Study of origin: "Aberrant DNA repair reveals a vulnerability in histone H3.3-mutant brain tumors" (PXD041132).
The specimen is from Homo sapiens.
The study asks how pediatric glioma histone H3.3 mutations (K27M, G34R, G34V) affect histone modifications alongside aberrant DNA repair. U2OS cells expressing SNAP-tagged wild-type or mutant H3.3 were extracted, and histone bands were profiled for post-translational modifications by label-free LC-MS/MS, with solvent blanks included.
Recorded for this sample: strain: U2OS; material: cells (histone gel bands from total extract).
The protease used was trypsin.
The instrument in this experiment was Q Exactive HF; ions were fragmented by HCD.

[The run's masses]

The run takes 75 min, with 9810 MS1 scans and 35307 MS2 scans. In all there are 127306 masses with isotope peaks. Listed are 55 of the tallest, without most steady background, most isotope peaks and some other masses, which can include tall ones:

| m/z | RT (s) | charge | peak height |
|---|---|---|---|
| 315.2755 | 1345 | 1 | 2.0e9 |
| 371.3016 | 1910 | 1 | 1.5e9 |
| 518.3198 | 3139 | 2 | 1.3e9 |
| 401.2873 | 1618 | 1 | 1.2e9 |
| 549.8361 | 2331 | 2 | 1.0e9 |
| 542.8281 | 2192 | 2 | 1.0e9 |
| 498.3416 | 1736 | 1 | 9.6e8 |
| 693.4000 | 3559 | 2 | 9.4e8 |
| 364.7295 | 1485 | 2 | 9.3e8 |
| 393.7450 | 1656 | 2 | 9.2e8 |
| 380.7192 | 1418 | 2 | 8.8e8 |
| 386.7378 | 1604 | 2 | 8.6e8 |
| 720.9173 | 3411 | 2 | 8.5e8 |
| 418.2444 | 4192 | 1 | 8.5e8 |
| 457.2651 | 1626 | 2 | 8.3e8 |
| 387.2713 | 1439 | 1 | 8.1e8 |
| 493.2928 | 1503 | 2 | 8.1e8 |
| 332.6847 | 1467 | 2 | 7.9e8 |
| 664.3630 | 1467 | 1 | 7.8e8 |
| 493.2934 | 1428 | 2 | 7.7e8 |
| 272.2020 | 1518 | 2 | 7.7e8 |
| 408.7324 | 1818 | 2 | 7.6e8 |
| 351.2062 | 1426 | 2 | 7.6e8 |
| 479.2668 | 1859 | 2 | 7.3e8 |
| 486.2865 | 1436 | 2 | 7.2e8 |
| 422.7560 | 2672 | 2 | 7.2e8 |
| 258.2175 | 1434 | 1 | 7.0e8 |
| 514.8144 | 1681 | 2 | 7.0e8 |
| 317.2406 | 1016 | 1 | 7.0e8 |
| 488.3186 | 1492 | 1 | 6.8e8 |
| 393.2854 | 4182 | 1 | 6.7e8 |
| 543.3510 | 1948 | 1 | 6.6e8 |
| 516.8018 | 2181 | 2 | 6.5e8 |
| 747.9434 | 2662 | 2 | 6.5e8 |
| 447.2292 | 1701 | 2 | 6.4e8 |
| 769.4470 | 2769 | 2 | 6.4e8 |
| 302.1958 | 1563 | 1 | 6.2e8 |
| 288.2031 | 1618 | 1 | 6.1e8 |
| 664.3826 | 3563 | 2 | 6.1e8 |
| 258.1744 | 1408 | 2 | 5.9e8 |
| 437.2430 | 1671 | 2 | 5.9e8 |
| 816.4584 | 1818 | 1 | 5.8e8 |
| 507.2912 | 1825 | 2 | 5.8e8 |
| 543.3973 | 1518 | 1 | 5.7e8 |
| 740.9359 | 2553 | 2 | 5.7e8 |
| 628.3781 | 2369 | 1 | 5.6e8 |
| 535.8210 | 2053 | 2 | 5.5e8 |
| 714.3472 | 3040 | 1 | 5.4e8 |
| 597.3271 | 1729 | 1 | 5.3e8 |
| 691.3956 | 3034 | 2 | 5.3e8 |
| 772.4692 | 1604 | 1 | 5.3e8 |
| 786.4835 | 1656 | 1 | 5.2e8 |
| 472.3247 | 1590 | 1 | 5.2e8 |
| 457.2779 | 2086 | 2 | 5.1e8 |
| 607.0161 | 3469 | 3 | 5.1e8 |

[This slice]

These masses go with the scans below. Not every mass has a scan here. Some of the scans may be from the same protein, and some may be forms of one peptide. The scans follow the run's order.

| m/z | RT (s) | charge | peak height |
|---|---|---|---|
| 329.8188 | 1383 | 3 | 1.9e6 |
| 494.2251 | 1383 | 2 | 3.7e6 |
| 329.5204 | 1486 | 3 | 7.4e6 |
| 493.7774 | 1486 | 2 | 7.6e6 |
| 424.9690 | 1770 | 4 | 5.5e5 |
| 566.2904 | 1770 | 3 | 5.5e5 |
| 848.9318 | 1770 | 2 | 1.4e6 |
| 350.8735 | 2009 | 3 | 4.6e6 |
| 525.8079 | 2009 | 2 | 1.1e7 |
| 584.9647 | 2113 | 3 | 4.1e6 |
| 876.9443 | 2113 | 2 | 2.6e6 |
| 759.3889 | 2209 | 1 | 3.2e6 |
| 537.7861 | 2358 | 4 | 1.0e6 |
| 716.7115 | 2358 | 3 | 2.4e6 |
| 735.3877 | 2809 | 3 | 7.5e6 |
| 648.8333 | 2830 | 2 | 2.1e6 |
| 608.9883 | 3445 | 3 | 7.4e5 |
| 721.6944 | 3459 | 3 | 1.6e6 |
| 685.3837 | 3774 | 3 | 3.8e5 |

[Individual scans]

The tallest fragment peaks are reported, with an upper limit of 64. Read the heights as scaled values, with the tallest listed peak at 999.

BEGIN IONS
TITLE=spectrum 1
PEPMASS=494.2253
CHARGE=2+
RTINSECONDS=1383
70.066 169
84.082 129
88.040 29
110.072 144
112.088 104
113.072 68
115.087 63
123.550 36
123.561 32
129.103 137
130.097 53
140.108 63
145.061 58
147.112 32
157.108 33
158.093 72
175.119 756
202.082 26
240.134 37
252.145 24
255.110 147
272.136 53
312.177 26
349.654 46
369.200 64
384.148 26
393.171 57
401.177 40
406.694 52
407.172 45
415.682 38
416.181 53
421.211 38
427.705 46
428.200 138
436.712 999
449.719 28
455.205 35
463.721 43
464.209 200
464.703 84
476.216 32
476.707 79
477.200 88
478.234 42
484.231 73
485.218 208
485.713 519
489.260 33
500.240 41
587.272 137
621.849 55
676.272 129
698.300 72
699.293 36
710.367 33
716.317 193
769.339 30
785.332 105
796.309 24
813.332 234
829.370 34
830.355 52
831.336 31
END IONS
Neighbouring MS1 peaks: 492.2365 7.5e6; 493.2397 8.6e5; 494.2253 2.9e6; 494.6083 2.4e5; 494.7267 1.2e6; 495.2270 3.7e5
Fragment annotation:
- 175.119: y1 +R
- 312.177: y2 +H
- 369.200: y3 +G
- 500.240: y4 +M
- 587.272: y5 +S
- 716.317: y6 +E
- 436.712: y7²⁺ +R
- 272.136: b2 +DR
- 401.177: b3 +E
- 676.272: b6 +SMG
- 813.332: b7 +H
- 407.172: b7²⁺
- 157.108: y1-H2O
- 158.093: y1-NH3
- 698.300: y6-H2O
- 699.293: y6-NH3
- 349.654: y6-H2O²⁺
- 427.705: y7-H2O²⁺
- 428.200: y7-NH3²⁺
- 255.110: b2-NH3
- 384.148: b3-NH3
- 796.309: b7-NH3
- 88.040: a1
- 785.332: a7
- 485.218: parent-H2O²⁺
- 485.713: parent-NH3²⁺
- 110.072: imm H
- 112.088: imm R-NH3
Putative IDs:
* DRESMGHR, 99%

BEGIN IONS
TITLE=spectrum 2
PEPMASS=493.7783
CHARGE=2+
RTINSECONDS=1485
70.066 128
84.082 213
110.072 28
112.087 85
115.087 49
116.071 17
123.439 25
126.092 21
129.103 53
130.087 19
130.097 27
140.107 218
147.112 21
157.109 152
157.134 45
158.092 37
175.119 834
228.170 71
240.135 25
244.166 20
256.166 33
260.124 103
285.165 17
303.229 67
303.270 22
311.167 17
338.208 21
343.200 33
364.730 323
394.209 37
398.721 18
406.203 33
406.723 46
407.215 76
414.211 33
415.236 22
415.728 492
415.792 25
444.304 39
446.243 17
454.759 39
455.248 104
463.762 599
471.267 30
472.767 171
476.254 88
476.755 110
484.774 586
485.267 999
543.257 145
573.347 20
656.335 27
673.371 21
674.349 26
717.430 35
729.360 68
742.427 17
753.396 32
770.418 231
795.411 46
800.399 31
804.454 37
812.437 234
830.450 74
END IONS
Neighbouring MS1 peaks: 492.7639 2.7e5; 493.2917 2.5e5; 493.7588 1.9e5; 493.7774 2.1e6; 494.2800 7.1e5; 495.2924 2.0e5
Fragment annotation:
- 175.119: y1 +R
- 444.304: y3 +LR
- 573.347: y4 +E
- 830.450: y6 +QE
- 415.728: y6²⁺
- 285.165: b2 +RQ
- 414.211: b3 +E
- 543.257: b4 +E
- 656.335: b5 +L
- 812.437: b6 +R
- 406.723: b6²⁺
- 157.109: y1-H2O
- 158.092: y1-NH3
- 407.215: y6-NH3²⁺
- 795.411: b6-NH3
- 484.774: parent-H2O²⁺
- 485.267: parent-NH3²⁺
- 112.087: imm R-NH3
Putative IDs:
* RQEELRR, 90%

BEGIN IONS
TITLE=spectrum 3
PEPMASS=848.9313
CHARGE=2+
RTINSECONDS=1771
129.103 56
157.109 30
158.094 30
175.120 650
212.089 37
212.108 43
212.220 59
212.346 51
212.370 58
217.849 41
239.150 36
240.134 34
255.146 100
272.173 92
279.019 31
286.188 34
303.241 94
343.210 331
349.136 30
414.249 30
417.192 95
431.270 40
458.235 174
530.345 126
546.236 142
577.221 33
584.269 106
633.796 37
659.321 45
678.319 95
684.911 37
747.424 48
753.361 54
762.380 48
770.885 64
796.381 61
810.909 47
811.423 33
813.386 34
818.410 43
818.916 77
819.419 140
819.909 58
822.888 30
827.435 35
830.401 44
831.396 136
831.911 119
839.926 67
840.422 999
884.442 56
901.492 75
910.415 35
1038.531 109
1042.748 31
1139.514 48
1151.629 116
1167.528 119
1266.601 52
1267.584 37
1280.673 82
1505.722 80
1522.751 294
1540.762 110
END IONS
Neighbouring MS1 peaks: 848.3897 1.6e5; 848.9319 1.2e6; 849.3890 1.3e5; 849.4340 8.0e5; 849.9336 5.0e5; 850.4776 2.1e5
Fragment annotation:
- 175.120: y1 +R
- 431.270: y3 +QK
- 530.345: y4 +V
- 901.492: y7 +NQE
- 1038.531: y8 +H
- 1151.629: y9 +L
- 1280.673: y10 +E
- 1540.762: y12 +ME
- 770.885: y12²⁺
- 417.192: b3 +RME
- 546.236: b4 +E
- 659.321: b5 +L
- 796.381: b6 +H
- 910.415: b7 +N
- 1167.528: b9 +QE
- 584.269: b9²⁺
- 1266.601: b10 +V
- 633.796: b10²⁺
- 1522.751: b12 +QK
- 157.109: y1-H2O
- 158.094: y1-NH3
- 286.188: y2-NH3
- 414.249: y3-NH3
- 762.380: y12-NH3²⁺
- 1505.722: b12-NH3
- 753.361: b12-NH3²⁺
- 839.926: parent-H2O²⁺
- 840.422: parent-NH3²⁺
Putative IDs:
* RMEELHNQEVQKR, 99%

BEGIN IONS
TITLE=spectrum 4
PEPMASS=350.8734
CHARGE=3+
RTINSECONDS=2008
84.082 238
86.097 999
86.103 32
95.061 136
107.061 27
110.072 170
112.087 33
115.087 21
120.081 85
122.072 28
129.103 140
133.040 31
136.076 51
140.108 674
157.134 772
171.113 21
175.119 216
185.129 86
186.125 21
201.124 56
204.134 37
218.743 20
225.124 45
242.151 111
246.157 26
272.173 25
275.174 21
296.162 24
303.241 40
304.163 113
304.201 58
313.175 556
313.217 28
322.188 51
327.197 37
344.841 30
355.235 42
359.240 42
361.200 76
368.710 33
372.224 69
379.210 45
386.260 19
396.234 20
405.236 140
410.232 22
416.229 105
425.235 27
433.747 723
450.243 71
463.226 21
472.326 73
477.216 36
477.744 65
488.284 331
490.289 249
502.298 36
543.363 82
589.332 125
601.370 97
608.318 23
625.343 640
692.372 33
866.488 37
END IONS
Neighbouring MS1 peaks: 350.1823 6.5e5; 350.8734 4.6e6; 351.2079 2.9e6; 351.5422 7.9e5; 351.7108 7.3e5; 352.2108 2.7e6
Fragment annotation:
- 175.119: y1 +R
- 304.163: y2 +E
- 488.284: y3 +K[+56.0262]
- 625.343: y4 +H
- 313.175: y4²⁺
- 405.236: y5²⁺ +K[+56.0262]
- 866.488: y6 +G
- 433.747: y6²⁺
- 490.289: y7²⁺ +L
- 327.197: y7³⁺
- 185.129: b2 +AL
- 242.151: b3 +G
- 608.318: y4-NH3
- 396.234: y5-H2O²⁺
- 425.235: y6-NH3²⁺
- 157.134: a2
- 171.113: int. LG
- 322.188: int. K[+56.0262]H
- 355.235: int. LGK[+56.0262]
- 379.210: int. GK[+56.0262]H
- 86.097: imm L/I
- 110.072: imm H
- 112.087: imm R-NH3
Putative IDs:
* ALGK[+56.0262]HK[+56.0262]ER, 90%

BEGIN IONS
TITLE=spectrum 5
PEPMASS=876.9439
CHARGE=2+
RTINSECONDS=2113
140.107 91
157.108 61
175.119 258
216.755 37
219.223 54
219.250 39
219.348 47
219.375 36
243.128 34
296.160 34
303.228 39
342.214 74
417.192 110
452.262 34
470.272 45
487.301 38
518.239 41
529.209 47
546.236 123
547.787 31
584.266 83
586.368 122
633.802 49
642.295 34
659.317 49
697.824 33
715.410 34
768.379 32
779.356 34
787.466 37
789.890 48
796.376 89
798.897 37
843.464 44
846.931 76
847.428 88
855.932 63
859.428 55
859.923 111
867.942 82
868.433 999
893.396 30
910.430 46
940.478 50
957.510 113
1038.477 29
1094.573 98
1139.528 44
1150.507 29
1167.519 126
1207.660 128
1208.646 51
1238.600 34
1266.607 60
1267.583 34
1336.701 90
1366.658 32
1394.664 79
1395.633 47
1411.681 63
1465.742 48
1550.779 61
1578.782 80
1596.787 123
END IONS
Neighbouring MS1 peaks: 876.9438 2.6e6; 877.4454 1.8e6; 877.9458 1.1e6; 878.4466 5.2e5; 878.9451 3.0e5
Compared with scan 3, this peptide measures about 56.03 Da heavier. Shared peaks include scan 3's b5, b6, b7, b9, b9²⁺, b10, b10²⁺ and y1. Moved by the same mass: that scan's b12 to 1578.782, y3 to 487.301, y4 to 586.368, y7 to 957.510, y8 to 1094.573.
Fragment annotation:
- 175.119: y1 +R
- 487.301: y3 +QK[+56.0262]
- 586.368: y4 +V
- 715.410: y5 +E
- 843.464: y6 +Q
- 957.510: y7 +N
- 1094.573: y8 +H
- 547.787: y8²⁺
- 1207.660: y9 +L
- 1336.701: y10 +E
- 1465.742: y11 +E
- 1596.787: y12 +M
- 798.897: y12²⁺
- 417.192: b3 +RME
- 546.236: b4 +E
- 659.317: b5 +L
- 796.376: b6 +H
- 910.430: b7 +N
- 1038.477: b8 +Q
- 1167.519: b9 +E
- 584.266: b9²⁺
- 1266.607: b10 +V
- 633.802: b10²⁺
- 1394.664: b11 +Q
- 697.824: b11²⁺
- 1578.782: b12 +K[+56.0262]
- 789.890: b12²⁺
- 157.108: y1-H2O
- 342.214: y2-NH3
- 470.272: y3-NH3
- 940.478: y7-NH3
- 529.209: b4-NH3
- 642.295: b5-NH3
- 779.356: b6-NH3
- 893.396: b7-NH3
- 1150.507: b9-NH3
- 518.239: a4
- 768.379: a6
- 1139.528: a9
- 1238.600: a10
- 1366.658: a11
- 1550.779: a12
- 867.942: parent-H2O²⁺
- 868.433: parent-NH3²⁺
Putative IDs:
* RMEELHNQEVQK[+56.0262]R, 90%

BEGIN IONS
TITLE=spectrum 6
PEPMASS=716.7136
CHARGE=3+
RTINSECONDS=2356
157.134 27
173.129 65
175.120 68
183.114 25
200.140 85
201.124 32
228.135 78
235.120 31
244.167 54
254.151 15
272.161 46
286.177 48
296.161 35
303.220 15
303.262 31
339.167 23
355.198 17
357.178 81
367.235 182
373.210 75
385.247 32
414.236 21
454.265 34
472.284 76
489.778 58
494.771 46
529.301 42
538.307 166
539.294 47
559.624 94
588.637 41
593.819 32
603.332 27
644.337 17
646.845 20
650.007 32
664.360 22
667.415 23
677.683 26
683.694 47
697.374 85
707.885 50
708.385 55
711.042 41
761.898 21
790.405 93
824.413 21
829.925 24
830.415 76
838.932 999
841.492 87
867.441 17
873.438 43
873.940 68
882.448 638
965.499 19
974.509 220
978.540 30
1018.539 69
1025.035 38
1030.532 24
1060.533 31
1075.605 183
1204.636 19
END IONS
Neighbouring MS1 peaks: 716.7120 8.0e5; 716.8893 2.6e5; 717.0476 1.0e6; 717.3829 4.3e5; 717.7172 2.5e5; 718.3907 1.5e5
Fragment annotation:
- 175.120: y1 +R
- 824.413: y8
- 603.332: y11²⁺ +KPR
- 646.845: y12²⁺ +S
- 697.374: y13²⁺ +T
- 761.898: y14²⁺ +E
- 790.405: y15²⁺ +G
- 838.932: y16²⁺ +P
- 882.448: y17²⁺ +S
- 588.637: y17³⁺
- 974.509: y18²⁺ +K[+56.0262]
- 650.007: y18³⁺
- 1025.035: y19²⁺ +T
- 683.694: y19³⁺
- 201.124: b2 +VT
- 385.247: b3 +K[+56.0262]
- 472.284: b4 +S
- 1060.533: y10-NH3
- 829.925: y16-H2O²⁺
- 830.415: y16-NH3²⁺
- 873.438: y17-H2O²⁺
- 873.940: y17-NH3²⁺
- 965.499: y18-H2O²⁺
- 183.114: b2-H2O
- 367.235: b3-H2O
- 454.265: b4-H2O
- 173.129: a2
- 711.042: parent-NH3³⁺
- 244.167: int. K[+56.0262]S-CO
- 254.151: int. K[+56.0262]S-H2O
- 272.161: int. K[+56.0262]S
- 286.177: int. TK[+56.0262]
- 355.198: int. TK[+56.0262]S-H2O
- 373.210: int. TK[+56.0262]S
- 414.236: int. TSKP
Putative IDs:
* VTK[+56.0262]SPGETSKPRPFAGGGYR, 90%

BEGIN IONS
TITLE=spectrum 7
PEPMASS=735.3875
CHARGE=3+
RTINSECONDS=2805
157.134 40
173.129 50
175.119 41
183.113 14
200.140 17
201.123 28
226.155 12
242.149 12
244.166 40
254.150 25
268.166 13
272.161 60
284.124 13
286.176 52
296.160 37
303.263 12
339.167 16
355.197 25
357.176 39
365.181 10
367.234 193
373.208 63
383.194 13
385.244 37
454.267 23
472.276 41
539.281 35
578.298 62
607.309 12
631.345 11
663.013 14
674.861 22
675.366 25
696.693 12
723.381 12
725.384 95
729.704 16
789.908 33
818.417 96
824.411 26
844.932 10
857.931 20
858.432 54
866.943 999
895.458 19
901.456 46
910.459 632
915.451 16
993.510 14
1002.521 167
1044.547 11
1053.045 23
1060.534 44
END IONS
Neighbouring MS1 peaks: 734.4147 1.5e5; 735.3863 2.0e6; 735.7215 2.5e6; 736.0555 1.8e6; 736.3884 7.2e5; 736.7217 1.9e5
Compared with scan 6, this peptide measures about 56.02 Da heavier. Recurring here: scan 6's b2, b3, b4, y1 and y8. Shifted by that mass, divided by the ion's charge: scan 6's y11²⁺ to 631.345, y12²⁺ to 674.861, y13²⁺ to 725.384, y14²⁺ to 789.908, y15²⁺ to 818.417.
Fragment annotation:
- 175.119: y1 +R
- 824.411: y8
- 539.281: y10²⁺ +PR
- 631.345: y11²⁺ +K[+56.0262]
- 674.861: y12²⁺ +S
- 725.384: y13²⁺ +T
- 789.908: y14²⁺ +E
- 818.417: y15²⁺ +G
- 866.943: y16²⁺ +P
- 910.459: y17²⁺ +S
- 607.309: y17³⁺
- 1002.521: y18²⁺ +K[+56.0262]
- 1053.045: y19²⁺ +T
- 201.123: b2 +VT
- 385.244: b3 +K[+56.0262]
- 472.276: b4 +S
- 1060.534: y10-NH3
- 857.931: y16-H2O²⁺
- 858.432: y16-NH3²⁺
- 901.456: y17-H2O²⁺
- 993.510: y18-H2O²⁺
- 183.113: b2-H2O
- 367.234: b3-H2O
- 454.267: b4-H2O
- 173.129: a2
- 244.166: int. K[+56.0262]S-CO
- 254.150: int. K[+56.0262]S-H2O
- 268.166: int. TK[+56.0262]-H2O
- 272.161: int. K[+56.0262]S
- 284.124: int. PGE
- 286.176: int. TK[+56.0262]
- 355.197: int. TK[+56.0262]S-H2O
- 373.208: int. TK[+56.0262]S
- 675.366: y12²⁺ 13C
Putative IDs:
* VTK[+56.0262]SPGETSK[+56.0262]PRPFAGGGYR, 90%

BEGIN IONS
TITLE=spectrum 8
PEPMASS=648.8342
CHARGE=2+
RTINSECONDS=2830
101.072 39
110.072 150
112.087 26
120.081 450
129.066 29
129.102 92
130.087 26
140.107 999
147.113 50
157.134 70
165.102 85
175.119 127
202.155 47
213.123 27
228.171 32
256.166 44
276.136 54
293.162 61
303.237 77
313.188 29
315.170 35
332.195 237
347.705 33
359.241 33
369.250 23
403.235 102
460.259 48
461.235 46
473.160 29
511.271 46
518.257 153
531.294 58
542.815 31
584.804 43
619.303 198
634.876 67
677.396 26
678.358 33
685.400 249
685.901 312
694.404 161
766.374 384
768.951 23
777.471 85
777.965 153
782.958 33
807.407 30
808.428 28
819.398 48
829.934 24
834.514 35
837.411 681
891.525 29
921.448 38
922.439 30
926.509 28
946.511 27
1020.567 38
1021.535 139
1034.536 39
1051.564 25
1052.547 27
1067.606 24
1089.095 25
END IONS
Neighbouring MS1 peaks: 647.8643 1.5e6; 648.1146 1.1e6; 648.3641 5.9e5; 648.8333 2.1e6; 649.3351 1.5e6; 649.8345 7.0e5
Fragment annotation:
- 147.113: y1 +K
- 332.195: y3 +GQ
- 461.235: y4 +E
- 518.257: y5 +G
- 619.303: y6 +T
- 766.374: y7 +F
- 837.411: y8 +A
- 1021.535: y9 +K[+56.0262]
- 511.271: y9²⁺
- 584.804: y10²⁺ +F
- 129.066: b2 +GA
- 276.136: b3 +F
- 460.259: b4 +K[+56.0262]
- 531.294: b5 +A
- 678.358: b6 +F
- 129.102: y1-H2O
- 130.087: y1-NH3
- 315.170: y3-NH3
- 819.398: b8-NH3
- 101.072: a2
- 228.171: int. K[+56.0262]A-CO
- 256.166: int. K[+56.0262]A
- 403.235: int. AFK[+56.0262]
- 120.081: imm F
Putative IDs:
* GAFK[+56.0262]AFTGEGQK, 90%

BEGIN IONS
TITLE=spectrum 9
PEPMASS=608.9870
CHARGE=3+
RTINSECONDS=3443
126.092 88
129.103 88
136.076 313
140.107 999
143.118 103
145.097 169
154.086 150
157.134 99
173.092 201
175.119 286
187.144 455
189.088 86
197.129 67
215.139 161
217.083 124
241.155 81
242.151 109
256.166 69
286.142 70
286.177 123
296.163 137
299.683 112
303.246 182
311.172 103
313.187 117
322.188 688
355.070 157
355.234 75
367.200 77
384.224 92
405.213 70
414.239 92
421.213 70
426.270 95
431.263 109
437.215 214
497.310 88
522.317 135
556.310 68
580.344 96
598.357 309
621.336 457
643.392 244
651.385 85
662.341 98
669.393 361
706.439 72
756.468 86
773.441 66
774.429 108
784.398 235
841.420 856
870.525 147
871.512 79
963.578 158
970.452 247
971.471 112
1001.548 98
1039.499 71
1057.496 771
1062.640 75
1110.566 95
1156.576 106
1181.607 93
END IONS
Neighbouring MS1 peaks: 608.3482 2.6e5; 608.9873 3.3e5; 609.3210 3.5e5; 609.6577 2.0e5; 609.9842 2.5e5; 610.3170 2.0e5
Fragment annotation:
- 175.119: y1 +R
- 322.188: y2 +F
- 437.215: y3 +D
- 621.336: y4 +K[+56.0262]
- 311.172: y4²⁺
- 784.398: y5 +Y
- 841.420: y6 +G
- 421.213: y6²⁺
- 1057.496: y8 +SE
- 173.092: b2 +TA
- 286.177: b3 +I
- 414.239: b4 +Q
- 598.357: b5 +K[+56.0262]
- 299.683: b5²⁺
- 669.393: b6 +A
- 580.344: b5-H2O
- 651.385: b6-H2O
- 145.097: a2
- 189.088: int. SE-CO
- 217.083: int. SE
- 242.151: int. IQ
- 256.166: int. K[+56.0262]A
- 313.187: int. QK[+56.0262]
- 355.234: int. K[+56.0262]AV
- 384.224: int. QK[+56.0262]A
- 405.213: int. GYK[+56.0262]
- 426.270: int. IQK[+56.0262]
- 497.310: int. AIQK[+56.0262]
- 136.076: imm Y
Putative IDs:
* TAIQK[+56.0262]AVSEGYK[+56.0262]DFR, 90%

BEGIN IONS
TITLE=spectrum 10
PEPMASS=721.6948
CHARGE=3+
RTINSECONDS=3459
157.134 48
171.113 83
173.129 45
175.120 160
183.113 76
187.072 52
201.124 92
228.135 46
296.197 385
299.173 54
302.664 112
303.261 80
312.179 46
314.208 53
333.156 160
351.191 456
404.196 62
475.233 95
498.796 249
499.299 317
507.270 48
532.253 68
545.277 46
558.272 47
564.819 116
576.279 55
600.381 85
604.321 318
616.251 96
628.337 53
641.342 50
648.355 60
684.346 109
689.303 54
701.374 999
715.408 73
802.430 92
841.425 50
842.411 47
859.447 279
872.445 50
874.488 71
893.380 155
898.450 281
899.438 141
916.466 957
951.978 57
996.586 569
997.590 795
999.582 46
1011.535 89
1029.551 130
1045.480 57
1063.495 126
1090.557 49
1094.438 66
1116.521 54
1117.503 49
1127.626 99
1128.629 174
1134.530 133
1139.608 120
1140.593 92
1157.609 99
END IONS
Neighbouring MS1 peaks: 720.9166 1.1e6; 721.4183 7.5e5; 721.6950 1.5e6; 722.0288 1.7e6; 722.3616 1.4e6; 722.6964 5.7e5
Fragment annotation:
- 175.120: y1 +R
- 507.270: y4 +AFN
- 604.321: y5 +P
- 302.664: y5²⁺
- 701.374: y6 +P
- 351.191: y6²⁺
- 802.430: y7 +T
- 859.447: y8 +G
- 916.466: y9 +G
- 1029.551: y10 +I
- 1157.609: y12 +GA
- 333.156: b3 +FGQ
- 404.196: b4 +A
- 475.233: b5 +A
- 576.279: b6 +T
- 893.380: b9 +MEG
- 1063.495: b11 +IG
- 1134.530: b12 +A
- 684.346: y6-NH3
- 841.425: y8-H2O
- 842.411: y8-NH3
- 898.450: y9-H2O
- 899.438: y9-NH3
- 1011.535: y10-H2O
- 1139.608: y12-H2O
- 1140.593: y12-NH3
- 558.272: b6-H2O
- 689.303: b7-H2O
- 1045.480: b11-H2O
- 1116.521: b12-H2O
- 1117.503: b12-NH3
- 171.113: int. GI
- 187.072: int. EG
- 228.135: int. GIG
- 299.173: int. GIGA
Putative IDs:
* FGQAATMEGIGAIGGTPPAFNR, 99%

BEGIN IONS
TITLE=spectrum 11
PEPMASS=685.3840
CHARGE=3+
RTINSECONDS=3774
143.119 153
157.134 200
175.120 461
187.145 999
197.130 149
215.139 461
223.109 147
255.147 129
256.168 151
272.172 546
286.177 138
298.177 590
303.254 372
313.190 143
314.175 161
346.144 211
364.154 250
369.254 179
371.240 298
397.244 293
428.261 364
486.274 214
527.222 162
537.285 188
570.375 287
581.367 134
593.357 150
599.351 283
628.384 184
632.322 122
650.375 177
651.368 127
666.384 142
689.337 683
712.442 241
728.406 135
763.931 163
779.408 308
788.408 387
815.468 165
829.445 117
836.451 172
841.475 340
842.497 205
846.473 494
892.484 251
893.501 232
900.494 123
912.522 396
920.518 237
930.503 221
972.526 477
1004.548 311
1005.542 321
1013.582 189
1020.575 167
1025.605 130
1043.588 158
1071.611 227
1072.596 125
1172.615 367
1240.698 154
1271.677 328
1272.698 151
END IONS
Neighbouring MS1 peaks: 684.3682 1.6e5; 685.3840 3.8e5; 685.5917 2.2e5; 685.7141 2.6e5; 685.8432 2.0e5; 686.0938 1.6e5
Fragment annotation:
- 570.375: y5
- 815.468: y7 +NM
- 1172.615: y10 +ELD
- 1271.677: y11 +V
- 728.406: y12²⁺ +K[+56.0262]
- 763.931: y13²⁺ +A
- 920.518: y16²⁺ +AEI
- 215.139: b2 +TL
- 286.177: b3 +A
- 599.351: b6 +EIA
- 197.130: b2-H2O
- 187.145: a2
- 314.175: int. LAE
- 369.254: int. IAK[+56.0262]
Putative IDs:
* TLAEIAK[+56.0262]VELDNMPLRGK, 40%

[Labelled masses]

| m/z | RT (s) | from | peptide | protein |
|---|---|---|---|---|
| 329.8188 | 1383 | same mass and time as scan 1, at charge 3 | DRESMGHR | HNRNPF |
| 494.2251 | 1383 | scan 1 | DRESMGHR | HNRNPF |
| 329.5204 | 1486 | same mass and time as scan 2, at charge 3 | RQEELRR | NONO (or a close relative) |
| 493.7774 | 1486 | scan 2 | RQEELRR | NONO (or a close relative) |
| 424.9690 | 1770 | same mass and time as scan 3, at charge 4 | RMEELHNQEVQKR | NONO |
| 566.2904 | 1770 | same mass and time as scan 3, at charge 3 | RMEELHNQEVQKR | NONO |
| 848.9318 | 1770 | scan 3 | RMEELHNQEVQKR | NONO |
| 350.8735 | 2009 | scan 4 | ALGK[+56.0262]HK[+56.0262]ER | HNRNPF (or a close relative) |
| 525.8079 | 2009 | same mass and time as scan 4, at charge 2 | ALGK[+56.0262]HK[+56.0262]ER | HNRNPF (or a close relative) |
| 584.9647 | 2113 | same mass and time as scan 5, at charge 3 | RMEELHNQEVQK[+56.0262]R | NONO |
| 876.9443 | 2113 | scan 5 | RMEELHNQEVQK[+56.0262]R | NONO |
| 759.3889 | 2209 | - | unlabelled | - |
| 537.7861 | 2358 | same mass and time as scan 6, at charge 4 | VTK[+56.0262]SPGETSKPRPFAGGGYR | NSFL1C |
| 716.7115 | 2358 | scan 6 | VTK[+56.0262]SPGETSKPRPFAGGGYR | NSFL1C |
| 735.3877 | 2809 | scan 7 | VTK[+56.0262]SPGETSK[+56.0262]PRPFAGGGYR | NSFL1C |
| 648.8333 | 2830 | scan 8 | GAFK[+56.0262]AFTGEGQK | NSFL1C |
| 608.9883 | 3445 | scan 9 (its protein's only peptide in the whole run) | TAIQK[+56.0262]AVSEGYK[+56.0262]DFR | CDA (rests on one peptide) |
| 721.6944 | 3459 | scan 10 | FGQAATMEGIGAIGGTPPAFNR | NONO |
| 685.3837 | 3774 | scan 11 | TLAEIAK[+56.0262]VELDNMPLRGK (only a guess) | NONO, if the peptide is right |

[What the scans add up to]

- Scans 1 and 4: 2 peptides of Heterogeneous nuclear ribonucleoprotein F (HNRNPF, P52597). These scans cover residues 74-81 and 168-175 of its 415 residues. 1 of the peptides could also come from a close relative.
- Scans 2, 3, 5 and 10: 3 peptides of Non-POU domain-containing octamer-binding protein (NONO, Q15233). These scans cover residues 319-337 and 435-456 of its 471 residues. 1 of the peptides could also come from a close relative. Scan 11 may belong here too.
- Scans 6, 7 and 8: 2 peptides of NSFL1 cofactor p47 (NSFL1C, Q9UNZ2). These scans cover residues 137-156 and 248-259 of its 370 residues.